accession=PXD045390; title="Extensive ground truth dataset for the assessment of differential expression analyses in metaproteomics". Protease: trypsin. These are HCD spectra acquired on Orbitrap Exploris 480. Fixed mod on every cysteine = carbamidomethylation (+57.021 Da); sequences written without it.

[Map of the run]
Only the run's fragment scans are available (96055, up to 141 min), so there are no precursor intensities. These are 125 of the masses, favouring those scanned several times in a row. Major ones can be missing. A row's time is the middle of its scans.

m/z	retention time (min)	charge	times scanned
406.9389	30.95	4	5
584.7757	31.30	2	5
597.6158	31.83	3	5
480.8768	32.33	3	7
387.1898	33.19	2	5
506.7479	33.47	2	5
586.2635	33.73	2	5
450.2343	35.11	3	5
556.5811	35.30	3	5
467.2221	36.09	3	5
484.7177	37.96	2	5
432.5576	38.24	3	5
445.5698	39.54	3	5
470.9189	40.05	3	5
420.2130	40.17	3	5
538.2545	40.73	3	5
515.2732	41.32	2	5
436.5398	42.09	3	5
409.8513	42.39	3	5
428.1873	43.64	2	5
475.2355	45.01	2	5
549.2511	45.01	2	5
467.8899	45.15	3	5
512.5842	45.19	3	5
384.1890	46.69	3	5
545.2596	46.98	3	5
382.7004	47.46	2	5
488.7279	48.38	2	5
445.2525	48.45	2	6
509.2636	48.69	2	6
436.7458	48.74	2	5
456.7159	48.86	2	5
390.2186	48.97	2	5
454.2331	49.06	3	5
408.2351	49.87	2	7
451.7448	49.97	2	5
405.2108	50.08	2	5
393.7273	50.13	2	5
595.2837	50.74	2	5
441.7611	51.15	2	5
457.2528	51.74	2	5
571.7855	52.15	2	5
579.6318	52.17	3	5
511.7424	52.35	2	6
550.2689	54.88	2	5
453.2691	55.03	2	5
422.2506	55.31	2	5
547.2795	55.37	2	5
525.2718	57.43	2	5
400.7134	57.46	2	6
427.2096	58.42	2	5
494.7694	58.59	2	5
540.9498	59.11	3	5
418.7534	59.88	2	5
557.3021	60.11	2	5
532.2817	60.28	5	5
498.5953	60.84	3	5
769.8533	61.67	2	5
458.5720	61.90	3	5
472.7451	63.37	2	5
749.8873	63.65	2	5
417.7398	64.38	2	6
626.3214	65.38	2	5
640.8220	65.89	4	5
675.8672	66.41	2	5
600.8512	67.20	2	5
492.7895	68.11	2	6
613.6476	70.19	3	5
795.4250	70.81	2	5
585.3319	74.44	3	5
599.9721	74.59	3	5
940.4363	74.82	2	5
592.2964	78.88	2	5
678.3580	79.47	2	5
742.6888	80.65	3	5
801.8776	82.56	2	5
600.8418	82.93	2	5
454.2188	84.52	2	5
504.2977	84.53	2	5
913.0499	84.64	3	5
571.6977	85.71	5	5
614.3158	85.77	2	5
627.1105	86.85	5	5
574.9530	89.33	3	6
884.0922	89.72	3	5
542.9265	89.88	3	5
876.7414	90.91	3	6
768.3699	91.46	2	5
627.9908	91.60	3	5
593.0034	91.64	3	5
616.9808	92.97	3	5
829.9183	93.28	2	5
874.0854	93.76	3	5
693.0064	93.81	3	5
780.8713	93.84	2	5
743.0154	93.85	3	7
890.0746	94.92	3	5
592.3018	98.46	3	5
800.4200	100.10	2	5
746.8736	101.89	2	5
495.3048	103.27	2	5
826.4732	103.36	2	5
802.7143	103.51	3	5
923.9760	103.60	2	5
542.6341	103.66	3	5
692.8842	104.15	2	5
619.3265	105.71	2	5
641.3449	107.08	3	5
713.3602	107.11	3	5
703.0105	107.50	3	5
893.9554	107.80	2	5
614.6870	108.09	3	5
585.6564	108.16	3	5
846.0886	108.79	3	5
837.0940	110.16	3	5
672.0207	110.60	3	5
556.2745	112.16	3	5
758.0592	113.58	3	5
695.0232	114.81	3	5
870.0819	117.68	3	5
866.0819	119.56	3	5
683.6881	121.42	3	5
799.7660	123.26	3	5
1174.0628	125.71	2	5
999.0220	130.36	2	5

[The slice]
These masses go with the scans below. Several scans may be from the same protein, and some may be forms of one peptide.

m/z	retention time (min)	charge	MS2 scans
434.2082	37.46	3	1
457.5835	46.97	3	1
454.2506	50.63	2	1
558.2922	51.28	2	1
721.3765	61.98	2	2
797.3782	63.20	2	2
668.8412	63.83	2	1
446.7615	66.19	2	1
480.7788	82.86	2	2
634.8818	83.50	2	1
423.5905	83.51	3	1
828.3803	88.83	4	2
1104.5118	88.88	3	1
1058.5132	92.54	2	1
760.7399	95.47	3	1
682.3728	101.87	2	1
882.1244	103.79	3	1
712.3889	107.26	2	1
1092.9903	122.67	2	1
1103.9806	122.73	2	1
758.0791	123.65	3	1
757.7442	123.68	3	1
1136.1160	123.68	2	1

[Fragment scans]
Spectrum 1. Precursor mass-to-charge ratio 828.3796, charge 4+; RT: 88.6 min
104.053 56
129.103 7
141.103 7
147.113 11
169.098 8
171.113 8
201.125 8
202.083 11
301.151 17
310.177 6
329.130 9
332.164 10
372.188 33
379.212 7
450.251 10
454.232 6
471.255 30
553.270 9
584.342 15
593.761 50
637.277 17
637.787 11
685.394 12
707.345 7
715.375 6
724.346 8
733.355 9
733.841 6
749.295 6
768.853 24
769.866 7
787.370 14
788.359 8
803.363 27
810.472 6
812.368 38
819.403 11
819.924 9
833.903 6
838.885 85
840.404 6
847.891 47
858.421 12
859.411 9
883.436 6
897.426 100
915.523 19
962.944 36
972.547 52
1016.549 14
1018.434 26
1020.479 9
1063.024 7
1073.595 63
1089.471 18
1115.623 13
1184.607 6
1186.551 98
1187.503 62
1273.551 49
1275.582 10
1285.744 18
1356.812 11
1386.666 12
Ranked matches:
1) AVAHAAADAERDESAASAVMLSPACASFDQYK: 99%
Source protein: UDP-N-acetylmuramoylalanine--D-glutamate ligase (murD, Q1ME31, Rhizobium johnstonii)
Peak assignments: 897.426 = b19++ | 838.885 = b18-H2O++ | 104.053 = M immonium | 593.761 = y10++ | 1273.551 = y11 | 847.891 = b18++ | 812.368 = b17++ | 962.944 = b20++ | 803.363 = b17-H2O++ | 1018.434 = y8 | 768.853 = b16++ | 1089.471 = y9 | 637.277 = y11++ | 787.370 = y6 | 147.113 = y1 | 450.251 = b5 | 332.164 = internal MLS | 329.130 = internal PAC | 553.270 = y4 | 201.125 = internal LS | 171.113 = b2 | 169.098 = internal PA | 724.346 = b15-H2O++ | 129.103 = y1-H2O | 141.103 = internal PA-CO | 379.212 = b4 | 1063.024 = b22++ | 707.345 = b8 | 840.404 = y7-H2O | 310.177 = y2
Looks chimeric with: SNVAVITGGASGIGLAAAK (2+), giving 202.083 = b2 | 301.151 = b3 | 372.188 = b4 | 471.255 = b5 | 584.342 = b6 | 685.394 = b7 | 915.523 = y11 | 972.547 = y12 | 1073.595 = y13 | 1285.744 = y15

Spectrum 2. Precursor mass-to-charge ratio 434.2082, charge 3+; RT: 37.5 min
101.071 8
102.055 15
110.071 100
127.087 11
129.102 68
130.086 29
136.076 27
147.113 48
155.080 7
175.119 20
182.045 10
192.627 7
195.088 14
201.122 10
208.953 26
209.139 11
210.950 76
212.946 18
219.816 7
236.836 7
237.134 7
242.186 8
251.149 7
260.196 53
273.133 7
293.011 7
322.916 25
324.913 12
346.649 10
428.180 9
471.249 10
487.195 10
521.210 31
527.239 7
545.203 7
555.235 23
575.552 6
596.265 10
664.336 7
Ranked matches:
1) HGTMQHYADIK: 95%
Source protein: UDP-N-acetylmuramoylalanine--D-glutamate ligase (murD, Q1ME31, Rhizobium johnstonii)
Peak assignments: 110.071 = H immonium | 129.102 = y1-H2O | 260.196 = y2 | 147.113 = y1 | 521.210 = b9++ | 130.086 = y1-NH3 | 136.076 = Y immonium | 555.235 = b5 | 195.088 = b2 | 487.195 = internal HYAD | 346.649 = b6++ | 428.180 = b7++ | 242.186 = y2-H2O | 101.071 = Q immonium | 527.239 = a5

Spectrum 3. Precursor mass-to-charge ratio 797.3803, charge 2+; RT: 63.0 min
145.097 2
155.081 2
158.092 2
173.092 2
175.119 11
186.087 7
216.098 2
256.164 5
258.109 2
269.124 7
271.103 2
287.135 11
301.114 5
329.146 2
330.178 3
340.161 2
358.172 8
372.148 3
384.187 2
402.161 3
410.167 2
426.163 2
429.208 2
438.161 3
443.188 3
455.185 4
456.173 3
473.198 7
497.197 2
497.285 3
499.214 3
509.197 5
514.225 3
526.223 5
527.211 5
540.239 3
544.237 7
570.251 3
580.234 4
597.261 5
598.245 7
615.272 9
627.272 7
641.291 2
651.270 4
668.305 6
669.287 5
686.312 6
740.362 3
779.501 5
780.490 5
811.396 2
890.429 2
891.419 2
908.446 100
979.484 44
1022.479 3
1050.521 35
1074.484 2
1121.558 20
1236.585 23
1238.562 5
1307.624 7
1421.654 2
Ranked matches:
1) ATNADAAAPALSSYDR: 99%
Source protein: UDP-N-acetylmuramoylalanine--D-glutamate ligase (murD, Q1ME31, Rhizobium johnstonii)
Peak assignments: 908.446 = y8 | 979.484 = y9 | 1050.521 = y10 | 1236.585 = y12 | 1121.558 = y11 | 287.135 = b3 | 175.119 = y1 | 615.272 = b7 | 358.172 = b4 | 544.237 = b6 | 269.124 = b3-H2O | 627.272 = y5 | 186.087 = internal NA | 1307.624 = y13 | 598.245 = b7-NH3 | 473.198 = b5 | 686.312 = b8 | 668.305 = b8-H2O | 301.114 = internal NAD | 597.261 = b7-H2O | 527.211 = b6-NH3 | 669.287 = b8-NH3 | 526.223 = b6-H2O | 455.185 = b5-H2O | 456.173 = b5-NH3 | 740.362 = y6 | 402.161 = internal TNAD | 330.178 = a4 | 540.239 = y4 | 155.081 = b2-H2O | 173.092 = b2 | 158.092 = y1-NH3 | 811.396 = y7 | 216.098 = internal TN | 329.146 = internal ADAA | 145.097 = a2 | 340.161 = b4-H2O | 1421.654 = y14 | 258.109 = internal ADA | 891.419 = y8-NH3 | 890.429 = y8-H2O

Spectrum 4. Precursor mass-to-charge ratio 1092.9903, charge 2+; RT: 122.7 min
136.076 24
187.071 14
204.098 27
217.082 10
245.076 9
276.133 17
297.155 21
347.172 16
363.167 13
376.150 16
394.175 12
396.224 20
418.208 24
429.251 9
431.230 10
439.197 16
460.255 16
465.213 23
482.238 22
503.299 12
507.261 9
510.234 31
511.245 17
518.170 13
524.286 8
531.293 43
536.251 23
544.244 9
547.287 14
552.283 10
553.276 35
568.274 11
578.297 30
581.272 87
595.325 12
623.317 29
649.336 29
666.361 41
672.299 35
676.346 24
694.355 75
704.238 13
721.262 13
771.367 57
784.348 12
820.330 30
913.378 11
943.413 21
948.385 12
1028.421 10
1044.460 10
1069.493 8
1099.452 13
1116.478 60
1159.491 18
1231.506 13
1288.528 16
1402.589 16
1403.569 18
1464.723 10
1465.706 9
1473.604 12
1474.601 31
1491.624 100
Ranked matches:
1) AAYGFALPYDPAQVGDTDENA: 99%
Source protein: Histidine--tRNA ligase (hisS, Q1MKY0, Rhizobium johnstonii)
Peak assignments: 1491.624 = y14 | 581.272 = b6 | 694.355 = b7 | 1116.478 = y11 | 666.361 = a7 | 672.299 = internal PYDPAQ | 553.276 = a6 | 510.234 = b5 | 1474.601 = y14-NH3 | 820.330 = y8 | 204.098 = y2 | 676.346 = b7-H2O | 136.076 = Y immonium | 482.238 = a5 | 297.155 = internal PAQ | 396.224 = internal PAQV | 276.133 = internal GFA | 376.150 = internal PYD | 439.197 = internal AYGF | 187.071 = y2-NH3 | 704.238 = y7-NH3 | 1231.506 = y12 | 363.167 = b4 | 721.262 = y7 | 1099.452 = y11-NH3 | 1473.604 = y14-H2O | 948.385 = y9 | 568.274 = internal PAQVGD | 1464.723 = b14 | 217.082 = internal DT | 245.076 = internal DE | 429.251 = internal FALP | 1069.493 = b10

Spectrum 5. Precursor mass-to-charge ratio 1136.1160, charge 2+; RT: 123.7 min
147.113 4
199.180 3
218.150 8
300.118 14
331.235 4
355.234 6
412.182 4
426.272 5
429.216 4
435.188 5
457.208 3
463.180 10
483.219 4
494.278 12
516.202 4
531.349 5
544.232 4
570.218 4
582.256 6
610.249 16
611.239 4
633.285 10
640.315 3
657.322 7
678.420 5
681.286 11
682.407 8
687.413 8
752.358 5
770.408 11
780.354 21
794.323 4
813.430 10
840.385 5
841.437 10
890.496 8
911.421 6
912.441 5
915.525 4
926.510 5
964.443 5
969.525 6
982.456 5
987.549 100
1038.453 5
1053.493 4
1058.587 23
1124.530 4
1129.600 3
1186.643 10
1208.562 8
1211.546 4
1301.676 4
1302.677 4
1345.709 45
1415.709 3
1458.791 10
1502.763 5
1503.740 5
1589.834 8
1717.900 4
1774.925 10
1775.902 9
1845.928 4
Ranked matches:
1) LIQAAGGAMLPFADLDGIQTLR: 90%
Source protein: UDP-N-acetylmuramoylalanine--D-glutamate ligase (murD, Q1ME31, Rhizobium johnstonii)
Peak assignments: 1345.709 = y12 | 813.430 = b9 | 1458.791 = y13 | 1774.925 = y17 | 687.413 = y6 | 1589.834 = y14 | 355.234 = b3 | 426.272 = b4 | 926.510 = b10 | 915.525 = y8 | 1845.928 = y18 | 1717.900 = y16 | 199.180 = a2

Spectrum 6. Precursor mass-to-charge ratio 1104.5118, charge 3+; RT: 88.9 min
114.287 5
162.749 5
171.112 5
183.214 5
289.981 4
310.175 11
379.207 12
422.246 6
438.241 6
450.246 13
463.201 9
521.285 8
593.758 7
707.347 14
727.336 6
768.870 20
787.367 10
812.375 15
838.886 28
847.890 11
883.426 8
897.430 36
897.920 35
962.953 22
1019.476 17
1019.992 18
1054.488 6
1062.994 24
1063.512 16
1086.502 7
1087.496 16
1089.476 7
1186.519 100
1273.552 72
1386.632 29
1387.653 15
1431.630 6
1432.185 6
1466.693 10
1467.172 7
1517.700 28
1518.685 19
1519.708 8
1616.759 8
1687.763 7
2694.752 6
Ranked matches:
1) AVAHAAADAERDESAASAVMLSPACASFDQYK picked at isotope +1: 99%
Source protein: UDP-N-acetylmuramoylalanine--D-glutamate ligase (murD, Q1ME31, Rhizobium johnstonii)
Peak assignments: 1186.519 = y10 | 1273.552 = y11 | 897.430 = b19++ | 1386.632 = y12 | 1517.700 = y13 | 838.886 = b18-H2O++ | 1062.994 = b22++ | 962.953 = b20++ | 768.870 = b16++ | 1518.685 = b16-H2O | 1019.476 = b21++ | 1063.512 = b11 | 812.375 = b17++ | 707.347 = b8 | 450.246 = b5 | 379.207 = b4 | 847.890 = b18++ | 310.175 = y2 | 787.367 = y6 | 521.285 = b6 | 1616.759 = y14 | 1687.763 = y15 | 593.758 = y10++ | 1089.476 = y9 | 438.241 = y3 | 1054.488 = b22-NH3++ | 171.112 = b2

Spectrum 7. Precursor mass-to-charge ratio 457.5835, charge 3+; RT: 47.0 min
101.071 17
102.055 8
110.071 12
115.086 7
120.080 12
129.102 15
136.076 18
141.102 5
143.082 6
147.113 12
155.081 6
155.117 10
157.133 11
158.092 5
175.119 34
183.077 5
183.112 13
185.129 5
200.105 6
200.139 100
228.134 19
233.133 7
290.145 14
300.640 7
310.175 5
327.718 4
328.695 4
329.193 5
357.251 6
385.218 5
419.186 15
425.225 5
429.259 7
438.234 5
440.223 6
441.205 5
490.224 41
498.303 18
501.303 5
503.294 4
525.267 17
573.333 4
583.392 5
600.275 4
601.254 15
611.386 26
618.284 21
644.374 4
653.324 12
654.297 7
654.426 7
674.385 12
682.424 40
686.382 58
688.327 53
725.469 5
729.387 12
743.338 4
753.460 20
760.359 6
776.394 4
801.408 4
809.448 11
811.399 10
Ranked matches:
1) VREILAAQAEDR: 99%
Source protein: Histidine--tRNA ligase (hisS, Q1MKY0, Rhizobium johnstonii)
Peak assignments: 490.224 = y4 | 682.424 = b6 | 175.119 = y1 | 611.386 = b5 | 618.284 = y5 | 753.460 = b7 | 498.303 = b4 | 101.071 = Q immonium | 601.254 = y5-NH3 | 419.186 = y3 | 290.145 = y2 | 120.080 = b2-NH3++ | 102.055 = E immonium | 300.640 = y5-H2O++ | 654.426 = a6 | 760.359 = y7 | 385.218 = b3 | 158.092 = y1-NH3 | 725.469 = a7 | 583.392 = a5 | 600.275 = y5-H2O
Looks chimeric with: NLYSGAYK (2+), giving 147.113 = y1 | 228.134 = b2 | 310.175 = y2 | 438.234 = y4 | 525.267 = y5 | 688.327 = y6 | 801.408 = y7

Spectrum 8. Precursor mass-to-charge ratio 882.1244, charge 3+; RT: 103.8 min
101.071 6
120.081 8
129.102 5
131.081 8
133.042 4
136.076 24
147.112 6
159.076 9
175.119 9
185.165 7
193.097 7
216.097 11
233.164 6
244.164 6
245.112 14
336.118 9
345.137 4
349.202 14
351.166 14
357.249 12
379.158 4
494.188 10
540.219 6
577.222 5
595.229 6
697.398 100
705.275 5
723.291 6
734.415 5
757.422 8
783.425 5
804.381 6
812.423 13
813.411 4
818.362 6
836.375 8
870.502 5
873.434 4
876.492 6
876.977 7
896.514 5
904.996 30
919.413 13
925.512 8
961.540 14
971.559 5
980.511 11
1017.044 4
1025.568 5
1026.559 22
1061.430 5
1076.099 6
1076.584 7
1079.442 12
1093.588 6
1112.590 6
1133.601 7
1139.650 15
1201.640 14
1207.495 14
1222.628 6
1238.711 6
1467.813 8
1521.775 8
Ranked matches:
1) SAGYDTQLGGNIGTAVLTLDPPKAER: 99%
Source protein: UDP-N-acetylmuramoylalanine--D-glutamate ligase (murD, Q1ME31, Rhizobium johnstonii)
Peak assignments: 697.398 = y6 | 904.996 = y18++ | 136.076 = Y immonium | 1026.559 = y9 | 1139.650 = y10 | 961.540 = y19++ | 349.202 = y6++ | 351.166 = a4 | 812.423 = y7 | 216.097 = b3 | 494.188 = b5 | 175.119 = y1 | 159.076 = b2 | 336.118 = internal GYD | 925.512 = y8 | 836.375 = b8 | 1467.813 = y14 | 131.081 = a2 | 1133.601 = y22++ | 876.492 = y17++ | 1238.711 = y11 | 1076.099 = y21++ | 595.229 = b6 | 723.291 = b7 | 101.071 = Q immonium | 818.362 = b8-H2O | 705.275 = b7-H2O | 577.222 = b6-H2O | 1025.568 = y20++ | 734.415 = y14++ | 379.158 = b4 | 1017.044 = y20-NH3++

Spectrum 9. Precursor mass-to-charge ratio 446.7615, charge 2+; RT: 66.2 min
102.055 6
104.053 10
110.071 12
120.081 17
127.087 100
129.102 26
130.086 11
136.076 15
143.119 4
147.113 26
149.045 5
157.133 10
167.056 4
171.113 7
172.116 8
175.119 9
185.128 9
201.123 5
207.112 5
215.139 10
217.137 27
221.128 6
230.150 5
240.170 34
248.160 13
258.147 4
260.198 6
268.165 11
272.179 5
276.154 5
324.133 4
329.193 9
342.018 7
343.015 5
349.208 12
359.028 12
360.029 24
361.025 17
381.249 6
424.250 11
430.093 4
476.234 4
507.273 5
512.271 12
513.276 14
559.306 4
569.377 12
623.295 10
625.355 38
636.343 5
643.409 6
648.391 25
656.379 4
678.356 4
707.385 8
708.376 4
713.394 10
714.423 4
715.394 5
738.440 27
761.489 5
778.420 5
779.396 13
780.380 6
Ranked matches:
1) MISVTTLK: 65%
Source protein: UDP-N-acetylmuramoylalanine--D-glutamate ligase (murD, Q1ME31, Rhizobium johnstonii), if the peptide is right
Peak assignments: 217.137 = a2 | 129.102 = y1-H2O | 147.113 = y1 | 648.391 = y6 | 130.086 = y1-NH3 | 104.053 = M immonium | 381.249 = y7++ | 260.198 = y2 | 272.179 = y5-H2O++ | 761.489 = y7

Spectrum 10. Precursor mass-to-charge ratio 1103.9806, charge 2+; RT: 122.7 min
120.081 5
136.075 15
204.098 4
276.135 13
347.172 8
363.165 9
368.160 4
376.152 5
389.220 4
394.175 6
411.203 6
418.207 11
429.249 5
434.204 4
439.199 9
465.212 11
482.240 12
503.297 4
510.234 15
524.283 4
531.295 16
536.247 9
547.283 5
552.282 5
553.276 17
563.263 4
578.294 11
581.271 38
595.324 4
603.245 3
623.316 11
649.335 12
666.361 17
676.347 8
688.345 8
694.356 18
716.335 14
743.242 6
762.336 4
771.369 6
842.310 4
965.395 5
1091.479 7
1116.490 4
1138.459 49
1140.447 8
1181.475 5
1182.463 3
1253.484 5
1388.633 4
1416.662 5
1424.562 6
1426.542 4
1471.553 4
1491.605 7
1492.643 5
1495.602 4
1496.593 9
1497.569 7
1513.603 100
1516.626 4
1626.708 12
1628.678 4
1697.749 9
Ranked matches:
1) AAYGFALPYDPAQVGDTDENA with a sodium ion in place of a proton (+21.982 Da) (unlocalised): 40%
Source protein: Histidine--tRNA ligase (hisS, Q1MKY0, Rhizobium johnstonii), if the peptide is right
Peak assignments: 1513.603 = y14 | 1138.459 = y11 | 581.271 = b6 | 694.356 = b7 | 553.276 = a6 | 666.361 = a7 | 510.234 = b5 | 136.075 = Y immonium | 276.135 = internal GFA | 482.240 = a5 | 439.199 = internal AYGF | 363.165 = b4 | 676.347 = b7-H2O | 743.242 = y7 | 1253.484 = y12 | 429.249 = internal FALP | 376.152 = internal PYD | 120.081 = F immonium | 368.160 = internal YGF | 389.220 = internal GFAL | 1495.602 = y14-H2O | 563.263 = b6-H2O | 842.310 = y8 | 204.098 = y2

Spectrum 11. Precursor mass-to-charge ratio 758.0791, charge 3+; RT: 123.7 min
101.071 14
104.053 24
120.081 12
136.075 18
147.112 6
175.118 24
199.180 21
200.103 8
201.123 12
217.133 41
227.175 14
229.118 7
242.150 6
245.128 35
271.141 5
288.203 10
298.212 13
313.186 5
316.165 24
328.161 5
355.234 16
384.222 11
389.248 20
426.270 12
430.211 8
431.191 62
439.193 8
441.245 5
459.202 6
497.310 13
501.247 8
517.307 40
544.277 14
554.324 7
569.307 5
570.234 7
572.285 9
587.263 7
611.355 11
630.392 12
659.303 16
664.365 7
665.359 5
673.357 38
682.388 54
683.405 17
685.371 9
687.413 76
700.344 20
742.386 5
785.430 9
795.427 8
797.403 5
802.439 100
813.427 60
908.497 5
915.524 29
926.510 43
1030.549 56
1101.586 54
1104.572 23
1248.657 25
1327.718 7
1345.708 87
Ranked matches:
1) LIQAAGGAMLPFADLDGIQTLR picked at isotope +1: 99%
Source protein: UDP-N-acetylmuramoylalanine--D-glutamate ligase (murD, Q1ME31, Rhizobium johnstonii)
Peak assignments: 802.439 = y7 | 1345.708 = y12 | 687.413 = y6 | 431.191 = internal PFAD | 813.427 = b9 | 1030.549 = y9 | 682.388 = b8 | 1101.586 = y10 | 926.510 = b10 | 217.133 = internal PF-CO | 517.307 = y4 | 673.357 = y12++ | 245.128 = internal PF | 915.524 = y8 | 1248.657 = y11 | 175.118 = y1 | 316.165 = internal PFA | 104.053 = M immonium | 199.180 = a2 | 389.248 = y3 | 659.303 = internal PFADLD | 355.234 = b3 | 101.071 = Q immonium | 544.277 = internal PFADL | 227.175 = b2 | 497.310 = b5 | 201.123 = internal DL-CO | 120.081 = F immonium | 426.270 = b4 | 630.392 = y5 | 611.355 = b7 | 384.222 = internal IQAA | 288.203 = y2 | 785.430 = a9 | 795.427 = y14++ | 200.103 = internal QA | 229.118 = internal DL | 554.324 = b6 | 242.150 = internal IQ | 271.141 = internal QAA | 908.497 = b10-H2O | 665.359 = b8-NH3 | 328.161 = internal QAAG | 313.186 = internal IQA

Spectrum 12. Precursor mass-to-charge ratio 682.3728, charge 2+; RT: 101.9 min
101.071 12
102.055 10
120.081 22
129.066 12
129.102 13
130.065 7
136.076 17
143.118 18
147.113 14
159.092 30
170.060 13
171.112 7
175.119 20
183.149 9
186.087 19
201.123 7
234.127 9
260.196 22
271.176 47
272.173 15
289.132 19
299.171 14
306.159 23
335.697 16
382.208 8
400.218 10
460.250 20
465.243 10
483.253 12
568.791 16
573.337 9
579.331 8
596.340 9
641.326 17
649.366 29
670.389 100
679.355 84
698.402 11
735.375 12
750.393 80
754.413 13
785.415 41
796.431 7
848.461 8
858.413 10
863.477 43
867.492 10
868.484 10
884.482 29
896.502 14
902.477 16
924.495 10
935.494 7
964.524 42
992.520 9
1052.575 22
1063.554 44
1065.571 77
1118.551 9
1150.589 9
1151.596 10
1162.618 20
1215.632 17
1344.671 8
Ranked matches:
1) AGGITTLAPYFPR: 99%
Source protein: UDP-N-acetylmuramoylalanine--D-glutamate ligase (murD, Q1ME31, Rhizobium johnstonii)
Peak assignments: 679.355 = y5 | 750.393 = y6 | 1065.571 = y9 | 271.176 = a4 | 863.477 = y7 | 964.524 = y8 | 120.081 = F immonium | 175.119 = y1 | 186.087 = b3 | 136.076 = Y immonium | 272.173 = y2 | 299.171 = b4 | 129.066 = b2 | 101.071 = a2 | 483.253 = b6-H2O | 400.218 = b5 | 596.340 = b7-H2O | 382.208 = b5-H2O
Looks chimeric with: GAEVGAHILSGAVVDPIGIDR (3+), giving 460.250 = y4 | 573.337 = y5 | 670.389 = y6 | 735.375 = b8 | 785.415 = y7 | 848.461 = b9 | 884.482 = y8 | 935.494 = b10 | 992.520 = b11 | 1063.554 = b12 | 1162.618 = b13

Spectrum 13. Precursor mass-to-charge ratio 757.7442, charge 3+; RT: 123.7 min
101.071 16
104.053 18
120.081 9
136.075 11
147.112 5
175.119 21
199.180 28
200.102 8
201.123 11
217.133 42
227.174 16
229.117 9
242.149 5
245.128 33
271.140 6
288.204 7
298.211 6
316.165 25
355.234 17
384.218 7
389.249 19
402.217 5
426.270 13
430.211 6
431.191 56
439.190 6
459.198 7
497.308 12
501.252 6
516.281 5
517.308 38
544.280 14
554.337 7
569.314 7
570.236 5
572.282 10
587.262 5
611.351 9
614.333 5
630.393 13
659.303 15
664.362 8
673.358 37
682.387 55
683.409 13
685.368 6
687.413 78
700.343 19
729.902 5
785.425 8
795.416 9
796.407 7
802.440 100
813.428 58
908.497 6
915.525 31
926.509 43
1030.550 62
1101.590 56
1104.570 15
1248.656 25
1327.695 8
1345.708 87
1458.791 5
The same neutral mass as scan 5, at another charge and at about the same time. Shared peaks include scan 5's b3, b4, b9, b10, y6, y8, y12 and y13.
Ranked matches:
1) LIQAAGGAMLPFADLDGIQTLR: 99%
Source protein: UDP-N-acetylmuramoylalanine--D-glutamate ligase (murD, Q1ME31, Rhizobium johnstonii)
Peak assignments: 802.440 = y7 | 1345.708 = y12 | 687.413 = y6 | 1030.550 = y9 | 813.428 = b9 | 431.191 = internal PFAD | 1101.590 = y10 | 682.387 = b8 | 926.509 = b10 | 217.133 = internal PF-CO | 517.308 = y4 | 673.358 = y12++ | 245.128 = internal PF | 915.525 = y8 | 199.180 = a2 | 316.165 = internal PFA | 1248.656 = y11 | 175.119 = y1 | 389.249 = y3 | 104.053 = M immonium | 355.234 = b3 | 227.174 = b2 | 101.071 = Q immonium | 659.303 = internal PFADLD | 630.393 = y5 | 426.270 = b4 | 497.308 = b5 | 201.123 = internal DL-CO | 120.081 = F immonium | 611.351 = b7 | 229.117 = internal DL | 795.416 = y14++ | 200.102 = internal QA | 1327.695 = y12-H2O | 796.407 = b9-NH3 | 288.204 = y2 | 908.497 = b10-H2O | 271.140 = internal QAA | 242.149 = internal IQ | 729.902 = y13++ | 1458.791 = y13

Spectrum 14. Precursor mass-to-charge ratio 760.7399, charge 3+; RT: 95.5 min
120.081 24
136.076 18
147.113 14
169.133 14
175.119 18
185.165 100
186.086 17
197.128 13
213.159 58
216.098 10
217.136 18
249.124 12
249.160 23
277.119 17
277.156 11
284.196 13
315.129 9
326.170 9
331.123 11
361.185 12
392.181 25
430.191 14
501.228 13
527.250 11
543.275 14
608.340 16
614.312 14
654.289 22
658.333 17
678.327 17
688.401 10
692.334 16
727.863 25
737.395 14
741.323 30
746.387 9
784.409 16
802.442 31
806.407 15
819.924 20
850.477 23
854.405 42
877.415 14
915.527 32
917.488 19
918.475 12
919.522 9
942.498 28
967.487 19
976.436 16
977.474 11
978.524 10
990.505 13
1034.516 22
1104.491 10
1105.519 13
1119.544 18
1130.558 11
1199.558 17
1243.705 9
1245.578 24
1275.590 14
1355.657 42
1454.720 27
Ranked matches:
1) LVAGSDVAIVGVDDSHSALIADR: 90%
Source protein: UDP-N-acetylmuramoylalanine--D-glutamate ligase (murD, Q1ME31, Rhizobium johnstonii)
Peak assignments: 185.165 = a2 | 213.159 = b2 | 1355.657 = y13 | 1454.720 = y14 | 727.863 = y14++ | 1034.516 = y21++ | 819.924 = y16++ | 175.119 = y1 | 678.327 = y13++ | 1199.558 = y11 | 784.409 = y15++ | 543.275 = b6 | 284.196 = b3 | 361.185 = y3 | 331.123 = internal AGSD | 216.098 = internal AGS

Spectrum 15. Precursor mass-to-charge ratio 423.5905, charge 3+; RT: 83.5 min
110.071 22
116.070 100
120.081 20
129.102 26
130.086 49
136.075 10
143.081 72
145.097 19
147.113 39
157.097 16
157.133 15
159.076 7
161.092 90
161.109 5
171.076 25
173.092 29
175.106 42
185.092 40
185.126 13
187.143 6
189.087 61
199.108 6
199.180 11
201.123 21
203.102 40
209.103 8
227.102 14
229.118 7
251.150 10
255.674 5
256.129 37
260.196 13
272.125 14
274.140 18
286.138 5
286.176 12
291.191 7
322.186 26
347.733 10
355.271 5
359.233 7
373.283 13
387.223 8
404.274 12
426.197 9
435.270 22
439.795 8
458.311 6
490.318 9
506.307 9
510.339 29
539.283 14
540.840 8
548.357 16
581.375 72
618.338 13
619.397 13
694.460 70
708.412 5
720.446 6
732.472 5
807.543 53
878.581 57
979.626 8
Ranked matches:
1) STTTALIAHILK: 99%
Source protein: UDP-N-acetylmuramoylalanine--D-glutamate ligase (murD, Q1ME31, Rhizobium johnstonii)
Peak assignments: 161.092 = a2 | 581.375 = y5 | 694.460 = y6 | 189.087 = b2 | 878.581 = y8 | 807.543 = y7 | 130.086 = y1-NH3 | 175.106 = internal TT-CO | 203.102 = internal TT | 185.092 = internal TT-H2O | 147.113 = y1 | 256.129 = internal TTA-H2O | 173.092 = internal TA | 510.339 = y4 | 322.186 = internal IAH | 129.102 = y1-H2O | 171.076 = b2-H2O | 435.270 = internal LIAH | 110.071 = H immonium | 145.097 = internal TA-CO | 274.140 = internal TTA | 157.133 = internal AL-CO | 272.125 = b3-H2O | 260.196 = y2 | 185.126 = internal AL | 373.283 = y3 | 404.274 = y7++ | 286.176 = internal TAL | 347.733 = y6++ | 251.150 = internal HI | 490.318 = y9++ | 209.103 = internal AH | 540.840 = y10++ | 387.223 = internal TTAL | 979.626 = y9 | 439.795 = y8++ | 291.191 = y5++ | 187.143 = y3++ | 255.674 = y4++ | 355.271 = y3-H2O

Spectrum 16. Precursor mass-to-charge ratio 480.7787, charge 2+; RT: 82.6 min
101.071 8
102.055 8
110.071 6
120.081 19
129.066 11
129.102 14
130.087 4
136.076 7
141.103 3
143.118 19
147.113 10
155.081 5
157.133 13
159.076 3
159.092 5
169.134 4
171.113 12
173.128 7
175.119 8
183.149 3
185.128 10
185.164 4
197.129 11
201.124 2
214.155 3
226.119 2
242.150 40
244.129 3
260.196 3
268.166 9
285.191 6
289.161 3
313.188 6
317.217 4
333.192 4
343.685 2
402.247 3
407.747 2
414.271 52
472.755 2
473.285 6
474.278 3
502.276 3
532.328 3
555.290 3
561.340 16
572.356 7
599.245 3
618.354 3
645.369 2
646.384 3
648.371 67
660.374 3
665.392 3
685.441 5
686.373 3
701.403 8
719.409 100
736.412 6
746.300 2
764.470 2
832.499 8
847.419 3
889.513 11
Ranked matches:
1) AGLASFPGLK: 99%
Source protein: UDP-N-acetylmuramoylalanine--D-glutamate ligase (murD, Q1ME31, Rhizobium johnstonii)
Peak assignments: 719.409 = y7 | 648.371 = y6 | 414.271 = y4 | 242.150 = b3 | 143.118 = internal GL-CO | 120.081 = F immonium | 561.340 = y5 | 129.102 = y1-H2O | 157.133 = internal LA-CO | 171.113 = internal GL | 129.066 = b2 | 889.513 = y9 | 185.128 = internal LA | 147.113 = y1 | 268.166 = internal PGL | 832.499 = y8 | 101.071 = a2 | 701.403 = y7-H2O | 285.191 = a4 | 313.188 = b4 | 155.081 = internal PG | 130.087 = y1-NH3 | 317.217 = y3 | 159.076 = internal AS | 214.155 = a3 | 260.196 = y2 | 407.747 = y8-H2O++

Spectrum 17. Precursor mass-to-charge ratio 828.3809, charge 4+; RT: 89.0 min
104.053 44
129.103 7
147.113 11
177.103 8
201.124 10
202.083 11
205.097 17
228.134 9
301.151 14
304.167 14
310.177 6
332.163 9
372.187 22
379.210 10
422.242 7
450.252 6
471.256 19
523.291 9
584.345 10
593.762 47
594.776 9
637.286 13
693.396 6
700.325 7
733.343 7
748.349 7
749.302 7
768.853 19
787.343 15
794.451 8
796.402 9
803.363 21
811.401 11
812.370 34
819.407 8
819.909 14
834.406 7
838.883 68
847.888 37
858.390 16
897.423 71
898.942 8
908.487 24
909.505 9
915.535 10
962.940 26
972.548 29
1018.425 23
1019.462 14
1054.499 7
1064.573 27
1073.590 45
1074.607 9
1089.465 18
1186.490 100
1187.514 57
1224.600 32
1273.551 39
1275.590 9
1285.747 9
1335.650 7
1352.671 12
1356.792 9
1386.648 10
The same precursor as scan 1 and at about the same time. Recurring here: scan 1's b20++, y1, y2, y8, y9, y10++, y11 and y11++.
Ranked matches:
1) AVAHAAADAERDESAASAVMLSPACASFDQYK: 99%
Source protein: UDP-N-acetylmuramoylalanine--D-glutamate ligase (murD, Q1ME31, Rhizobium johnstonii)
Peak assignments: 897.423 = b19++ | 838.883 = b18-H2O++ | 593.762 = y10++ | 104.053 = M immonium | 1273.551 = y11 | 847.888 = b18++ | 812.370 = b17++ | 962.940 = b20++ | 1018.425 = y8 | 803.363 = b17-H2O++ | 768.853 = b16++ | 1089.465 = y9 | 858.390 = y7 | 301.151 = internal AASA | 637.286 = y11++ | 147.113 = y1 | 379.210 = b4 | 201.124 = internal LS | 1386.648 = y12 | 332.163 = internal MLS | 129.103 = y1-H2O | 733.343 = b15++ | 1054.499 = b22-NH3++ | 700.325 = y5 | 310.177 = y2 | 450.252 = b5

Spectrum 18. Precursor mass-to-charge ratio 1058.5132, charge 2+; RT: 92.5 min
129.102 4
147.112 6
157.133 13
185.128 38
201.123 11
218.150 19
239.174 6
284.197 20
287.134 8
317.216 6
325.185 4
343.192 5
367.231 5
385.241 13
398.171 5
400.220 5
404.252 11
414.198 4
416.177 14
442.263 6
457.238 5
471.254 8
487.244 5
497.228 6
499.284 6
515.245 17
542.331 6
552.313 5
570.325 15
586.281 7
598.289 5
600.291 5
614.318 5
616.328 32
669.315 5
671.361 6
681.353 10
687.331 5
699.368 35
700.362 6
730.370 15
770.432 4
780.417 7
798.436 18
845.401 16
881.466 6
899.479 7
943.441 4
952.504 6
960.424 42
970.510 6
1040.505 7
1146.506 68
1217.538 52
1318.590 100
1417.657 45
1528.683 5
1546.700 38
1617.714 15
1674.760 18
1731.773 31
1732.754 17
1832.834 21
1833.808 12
Ranked matches:
1) ALVTGGAEVTAWDDNPDSVAK: 99%
Source protein: UDP-N-acetylmuramoylalanine--D-glutamate ligase (murD, Q1ME31, Rhizobium johnstonii)
Peak assignments: 1318.590 = y12 | 1146.506 = y10 | 1217.538 = y11 | 1417.657 = y13 | 960.424 = y9 | 185.128 = b2 | 1546.700 = y14 | 699.368 = b8 | 616.328 = y6 | 1731.773 = y17 | 1832.834 = y18 | 284.197 = b3 | 218.150 = y2 | 798.436 = b9 | 1674.760 = y16 | 845.401 = y8 | 1617.714 = y15 | 730.370 = y7 | 570.325 = b7 | 385.241 = b4 | 157.133 = a2 | 201.123 = y2-NH3 | 404.252 = y4 | 681.353 = b8-H2O | 287.134 = internal TGGA | 780.417 = b9-H2O | 899.479 = b10 | 952.504 = b11-H2O | 442.263 = b5 | 147.112 = y1 | 317.216 = y3 | 881.466 = b10-H2O | 499.284 = b6 | 970.510 = b11 | 542.331 = a7 | 552.313 = b7-H2O | 367.231 = b4-H2O | 1528.683 = y14-H2O | 129.102 = y1-H2O

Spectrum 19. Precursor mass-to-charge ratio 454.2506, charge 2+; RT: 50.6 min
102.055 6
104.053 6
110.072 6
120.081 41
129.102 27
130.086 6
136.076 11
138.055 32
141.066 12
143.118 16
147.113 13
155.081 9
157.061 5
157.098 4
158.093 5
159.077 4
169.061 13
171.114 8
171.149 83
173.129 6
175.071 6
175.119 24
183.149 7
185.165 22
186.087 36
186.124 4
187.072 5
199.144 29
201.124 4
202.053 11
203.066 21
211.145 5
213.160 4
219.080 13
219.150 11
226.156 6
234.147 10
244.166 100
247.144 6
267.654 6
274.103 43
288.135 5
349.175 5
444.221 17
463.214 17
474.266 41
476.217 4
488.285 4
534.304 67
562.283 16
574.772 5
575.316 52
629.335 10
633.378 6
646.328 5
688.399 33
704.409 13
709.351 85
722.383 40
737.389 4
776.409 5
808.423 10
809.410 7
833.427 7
Ranked matches:
1) VVFVNDSK: 90%
Source protein: UDP-N-acetylmuramoylalanine--D-glutamate ligase (murD, Q1ME31, Rhizobium johnstonii)
Peak assignments: 709.351 = y6 | 171.149 = a2 | 120.081 = F immonium | 199.144 = b2 | 129.102 = y1-H2O | 463.214 = y4 | 562.283 = y5 | 147.113 = y1 | 808.423 = y7 | 234.147 = y2 | 130.086 = y1-NH3 | 349.175 = y3 | 476.217 = internal FVND

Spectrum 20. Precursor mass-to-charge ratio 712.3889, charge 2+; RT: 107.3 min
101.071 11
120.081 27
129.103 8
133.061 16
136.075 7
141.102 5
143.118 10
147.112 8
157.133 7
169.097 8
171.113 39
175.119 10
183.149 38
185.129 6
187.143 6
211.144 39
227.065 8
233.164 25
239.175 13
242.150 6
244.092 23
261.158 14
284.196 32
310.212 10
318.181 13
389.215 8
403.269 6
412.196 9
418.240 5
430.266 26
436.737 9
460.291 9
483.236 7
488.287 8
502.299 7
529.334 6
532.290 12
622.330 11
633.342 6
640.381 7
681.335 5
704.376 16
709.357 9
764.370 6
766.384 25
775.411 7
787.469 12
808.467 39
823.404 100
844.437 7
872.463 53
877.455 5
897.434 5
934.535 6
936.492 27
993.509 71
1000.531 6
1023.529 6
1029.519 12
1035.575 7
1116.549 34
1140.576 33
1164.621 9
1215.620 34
Ranked matches:
1) VALFGLGGSGFATAR: 99%
Source protein: UDP-N-acetylmuramoylalanine--D-glutamate ligase (murD, Q1ME31, Rhizobium johnstonii)
Peak assignments: 823.404 = y9 | 993.509 = y11 | 171.113 = b2 | 1140.576 = y12 | 284.196 = b3 | 936.492 = y10 | 120.081 = F immonium | 766.384 = y8 | 318.181 = internal LFG | 622.330 = y6 | 175.119 = y1 | 143.118 = a2 | 709.357 = y7 | 460.291 = a5 | 389.215 = internal ALFG | 488.287 = b5 | 640.381 = b7-H2O | 418.240 = y4
Looks chimeric with: LFETFGATVQALK (2+), giving 147.112 = y1 | 261.158 = b2 | 787.469 = y8 | 934.535 = y9 | 1035.575 = y10 | 1164.621 = y11

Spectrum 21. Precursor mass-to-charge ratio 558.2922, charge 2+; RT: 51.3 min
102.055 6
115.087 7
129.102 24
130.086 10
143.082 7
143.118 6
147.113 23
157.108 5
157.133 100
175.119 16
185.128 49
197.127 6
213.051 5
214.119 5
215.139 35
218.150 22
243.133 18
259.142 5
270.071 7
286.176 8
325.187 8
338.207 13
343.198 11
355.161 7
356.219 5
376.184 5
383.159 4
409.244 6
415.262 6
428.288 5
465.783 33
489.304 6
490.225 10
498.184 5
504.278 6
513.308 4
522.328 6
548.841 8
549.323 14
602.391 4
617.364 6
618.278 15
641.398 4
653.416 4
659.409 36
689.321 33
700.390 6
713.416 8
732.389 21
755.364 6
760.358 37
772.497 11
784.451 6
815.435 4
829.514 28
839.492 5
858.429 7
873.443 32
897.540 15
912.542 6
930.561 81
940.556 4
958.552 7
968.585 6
Compared with scan 7, the neutral mass is about 255.16 Da lighter. The peaks in common include scan 7's y1, y4, y5 and y7. Moved by the same mass: scan 7's b5 to 356.219 (b3 here).
Ranked matches:
1) EILAAQAEDR: 90%
Source protein: Histidine--tRNA ligase (hisS, Q1MKY0, Rhizobium johnstonii)
Peak assignments: 760.358 = y7 | 215.139 = a2 | 689.321 = y6 | 873.443 = y8 | 243.133 = b2 | 175.119 = y1 | 618.278 = y5 | 338.207 = b3-H2O | 490.225 = y4 | 102.055 = a1 | 409.244 = b4-H2O | 157.108 = y1-H2O | 356.219 = b3

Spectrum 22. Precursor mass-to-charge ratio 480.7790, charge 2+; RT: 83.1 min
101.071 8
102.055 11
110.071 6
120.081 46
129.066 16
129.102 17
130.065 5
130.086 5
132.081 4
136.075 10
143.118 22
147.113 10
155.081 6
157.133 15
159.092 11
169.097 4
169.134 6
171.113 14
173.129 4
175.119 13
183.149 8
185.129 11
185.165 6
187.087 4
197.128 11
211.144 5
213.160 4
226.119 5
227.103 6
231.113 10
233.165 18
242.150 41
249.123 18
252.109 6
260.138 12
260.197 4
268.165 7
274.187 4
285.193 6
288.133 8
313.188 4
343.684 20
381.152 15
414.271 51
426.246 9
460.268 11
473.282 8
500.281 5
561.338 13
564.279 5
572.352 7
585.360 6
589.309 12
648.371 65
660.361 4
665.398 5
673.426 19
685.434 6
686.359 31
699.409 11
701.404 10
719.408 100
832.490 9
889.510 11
The same precursor as scan 16 and at about the same time. Shared peaks include that scan's y1, y2, y4, y5, y6, y7, y8 and y9.
Ranked matches:
1) AGLASFPGLK: 99%
Source protein: UDP-N-acetylmuramoylalanine--D-glutamate ligase (murD, Q1ME31, Rhizobium johnstonii)
Peak assignments: 719.408 = y7 | 648.371 = y6 | 414.271 = y4 | 120.081 = F immonium | 242.150 = b3 | 143.118 = internal GL-CO | 129.102 = y1-H2O | 129.066 = b2 | 157.133 = internal LA-CO | 171.113 = internal GL | 561.338 = y5 | 889.510 = y9 | 185.129 = internal LA | 147.113 = y1 | 701.404 = y7-H2O | 832.490 = y8 | 101.071 = a2 | 268.165 = internal PGL | 285.193 = a4 | 155.081 = internal PG | 130.086 = y1-NH3 | 313.188 = b4 | 260.197 = y2

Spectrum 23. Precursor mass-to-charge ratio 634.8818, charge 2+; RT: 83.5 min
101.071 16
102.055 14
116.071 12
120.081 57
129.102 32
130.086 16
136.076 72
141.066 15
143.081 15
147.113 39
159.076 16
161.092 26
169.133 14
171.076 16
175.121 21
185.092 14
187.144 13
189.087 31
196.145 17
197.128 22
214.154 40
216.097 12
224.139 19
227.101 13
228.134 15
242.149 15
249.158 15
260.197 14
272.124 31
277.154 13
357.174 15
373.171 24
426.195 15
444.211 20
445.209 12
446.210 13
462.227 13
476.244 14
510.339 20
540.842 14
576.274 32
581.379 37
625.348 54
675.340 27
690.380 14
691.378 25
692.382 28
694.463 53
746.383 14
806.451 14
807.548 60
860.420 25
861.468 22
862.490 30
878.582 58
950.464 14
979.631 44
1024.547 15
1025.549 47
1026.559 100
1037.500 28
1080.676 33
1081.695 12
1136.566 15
Same neutral mass as scan 15, in a different charge state and at about the same time. Recurring here: scan 15's y2, y4, y5, y6, y7, y8, y9 and y10++.
Ranked matches:
1) STTTALIAHILK: 99%
Source protein: UDP-N-acetylmuramoylalanine--D-glutamate ligase (murD, Q1ME31, Rhizobium johnstonii)
Peak assignments: 807.548 = y7 | 878.582 = y8 | 694.463 = y6 | 979.631 = y9 | 147.113 = y1 | 581.379 = y5 | 1080.676 = y10 | 129.102 = y1-H2O | 189.087 = b2 | 272.124 = b3-H2O | 161.092 = a2 | 373.171 = b4-H2O | 444.211 = b5-H2O | 510.339 = y4 | 171.076 = b2-H2O | 130.086 = y1-NH3 | 260.197 = y2 | 540.842 = y10++ | 462.227 = b5

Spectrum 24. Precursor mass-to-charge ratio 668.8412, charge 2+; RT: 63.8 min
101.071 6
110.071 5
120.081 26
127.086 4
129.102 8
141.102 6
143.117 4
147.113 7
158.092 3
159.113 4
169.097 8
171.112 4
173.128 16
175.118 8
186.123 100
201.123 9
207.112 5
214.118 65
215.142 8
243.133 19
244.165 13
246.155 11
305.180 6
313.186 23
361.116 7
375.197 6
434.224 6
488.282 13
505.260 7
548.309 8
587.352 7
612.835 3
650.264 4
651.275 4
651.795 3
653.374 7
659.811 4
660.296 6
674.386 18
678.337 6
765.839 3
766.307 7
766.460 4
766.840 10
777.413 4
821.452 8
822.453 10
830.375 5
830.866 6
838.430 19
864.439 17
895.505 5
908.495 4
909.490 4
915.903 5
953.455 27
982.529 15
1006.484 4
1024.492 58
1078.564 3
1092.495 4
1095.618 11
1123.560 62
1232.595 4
Ranked matches:
1) NVVADGIYAEGTK: 99%
Source protein: UDP-N-acetylmuramoylalanine--D-glutamate ligase (murD, Q1ME31, Rhizobium johnstonii)
Peak assignments: 186.123 = a2 | 214.118 = b2 | 1123.560 = y11 | 1024.492 = y10 | 953.455 = y9 | 313.186 = b3 | 838.430 = y8 | 129.102 = y1-H2O | 505.260 = y5 | 147.113 = y1 | 434.224 = y4 | 305.180 = y3 | 171.112 = internal VA | 1006.484 = y10-H2O | 143.117 = internal VA-CO
Looks chimeric with: SIVCHRPDHESPDQTSFSVIEAR (4+), giving 175.118 = y1 | 201.123 = b2 | 246.155 = y2 | 375.197 = y3 | 488.282 = y4 | 587.352 = y5 | 674.386 = y6 | 821.452 = y7

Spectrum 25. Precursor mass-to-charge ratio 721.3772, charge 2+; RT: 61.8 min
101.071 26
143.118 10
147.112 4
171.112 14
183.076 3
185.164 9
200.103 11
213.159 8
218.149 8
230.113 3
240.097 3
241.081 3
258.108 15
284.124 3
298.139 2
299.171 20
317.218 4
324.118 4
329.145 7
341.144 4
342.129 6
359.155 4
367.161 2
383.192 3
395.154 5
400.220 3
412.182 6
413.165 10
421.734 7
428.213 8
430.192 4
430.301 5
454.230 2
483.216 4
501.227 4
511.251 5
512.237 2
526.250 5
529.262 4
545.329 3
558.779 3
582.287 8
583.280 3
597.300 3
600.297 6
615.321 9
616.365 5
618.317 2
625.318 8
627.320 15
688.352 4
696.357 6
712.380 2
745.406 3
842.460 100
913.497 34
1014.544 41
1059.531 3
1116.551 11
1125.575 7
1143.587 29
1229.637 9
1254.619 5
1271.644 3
Ranked matches:
1) VAQETAPEADLVAK: 99%
Source protein: Histidine--tRNA ligase (hisS, Q1MKY0, Rhizobium johnstonii)
Peak assignments: 842.460 = y8 | 1014.544 = y10 | 913.497 = y9 | 1143.587 = y11 | 101.071 = Q immonium | 299.171 = b3 | 258.108 = internal QE | 627.320 = y12-H2O++ | 171.112 = b2 | 200.103 = internal AQ | 413.165 = internal PEAD | 143.118 = a2 | 218.149 = y2 | 582.287 = b6-H2O | 428.213 = b4 | 625.318 = internal PEADLV | 421.734 = y8++ | 329.145 = internal AQE | 1125.575 = y11-H2O | 600.297 = b6 | 616.365 = y6 | 1254.619 = y12-NH3 | 511.251 = b5-H2O | 526.250 = internal PEADL | 430.301 = y4 | 341.144 = internal QET-H2O | 359.155 = internal QET | 430.192 = internal AQET | 529.262 = b5 | 317.218 = y3 | 147.112 = y1 | 230.113 = internal QE-CO | 1271.644 = y12 | 400.220 = a4 | 545.329 = y5 | 745.406 = y7 | 240.097 = internal QE-H2O | 512.237 = b5-NH3 | 298.139 = internal APE | 712.380 = prec-H2O++
Looks chimeric with: VILGGGSAVHQFTR (2+), giving 213.159 = b2 | 688.352 = y5 | 1059.531 = y10 | 1116.551 = y11 | 1229.637 = y12

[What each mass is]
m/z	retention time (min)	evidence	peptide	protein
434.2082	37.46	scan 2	HGTMQHYADIK	murD
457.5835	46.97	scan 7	VREILAAQAEDR	hisS
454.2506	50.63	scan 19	VVFVNDSK	murD
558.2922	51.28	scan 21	EILAAQAEDR	hisS
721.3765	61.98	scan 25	VAQETAPEADLVAK	hisS
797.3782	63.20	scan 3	ATNADAAAPALSSYDR	murD
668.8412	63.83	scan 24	NVVADGIYAEGTK	murD
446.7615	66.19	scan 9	MISVTTLK (uncertain)	murD, if the peptide is right
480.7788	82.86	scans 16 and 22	AGLASFPGLK	murD
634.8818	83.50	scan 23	STTTALIAHILK	murD
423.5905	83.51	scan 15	STTTALIAHILK	murD
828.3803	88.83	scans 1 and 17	AVAHAAADAERDESAASAVMLSPACASFDQYK	murD
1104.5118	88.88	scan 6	AVAHAAADAERDESAASAVMLSPACASFDQYK picked at isotope +1	murD
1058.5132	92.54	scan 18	ALVTGGAEVTAWDDNPDSVAK	murD
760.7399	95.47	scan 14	LVAGSDVAIVGVDDSHSALIADR	murD
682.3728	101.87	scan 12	AGGITTLAPYFPR	murD
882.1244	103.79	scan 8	SAGYDTQLGGNIGTAVLTLDPPKAER	murD
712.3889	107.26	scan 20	VALFGLGGSGFATAR	murD
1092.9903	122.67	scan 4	AAYGFALPYDPAQVGDTDENA	hisS
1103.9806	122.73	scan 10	AAYGFALPYDPAQVGDTDENA with a sodium ion in place of a proton (+21.982 Da); the site is not settled (only a guess)	hisS, if the peptide is right
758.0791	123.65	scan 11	LIQAAGGAMLPFADLDGIQTLR picked at isotope +1	murD
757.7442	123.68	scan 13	LIQAAGGAMLPFADLDGIQTLR	murD
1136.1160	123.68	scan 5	LIQAAGGAMLPFADLDGIQTLR	murD

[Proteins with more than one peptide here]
- Scans 1, 2, 3, 5, 6, 8, 11, 12, 13, 14, 15, 16, 17, 18, 19, 20, 22, 23 and 24: 13 peptides of UDP-N-acetylmuramoylalanine--D-glutamate ligase (murD, Q1ME31, Rhizobium johnstonii). These scans cover residues 12-47, 126-163, 198-208, 211-233, 248-282, 309-318, 330-353, 364-376 and 409-440 of its 470 residues. Scan 9 may belong here too.
- Scans 4, 7, 21 and 25: 4 peptides of Histidine--tRNA ligase (hisS, Q1MKY0, Rhizobium johnstonii). These scans cover residues 475-500 and 503-523 of its 523 residues. Scan 10 may belong here too.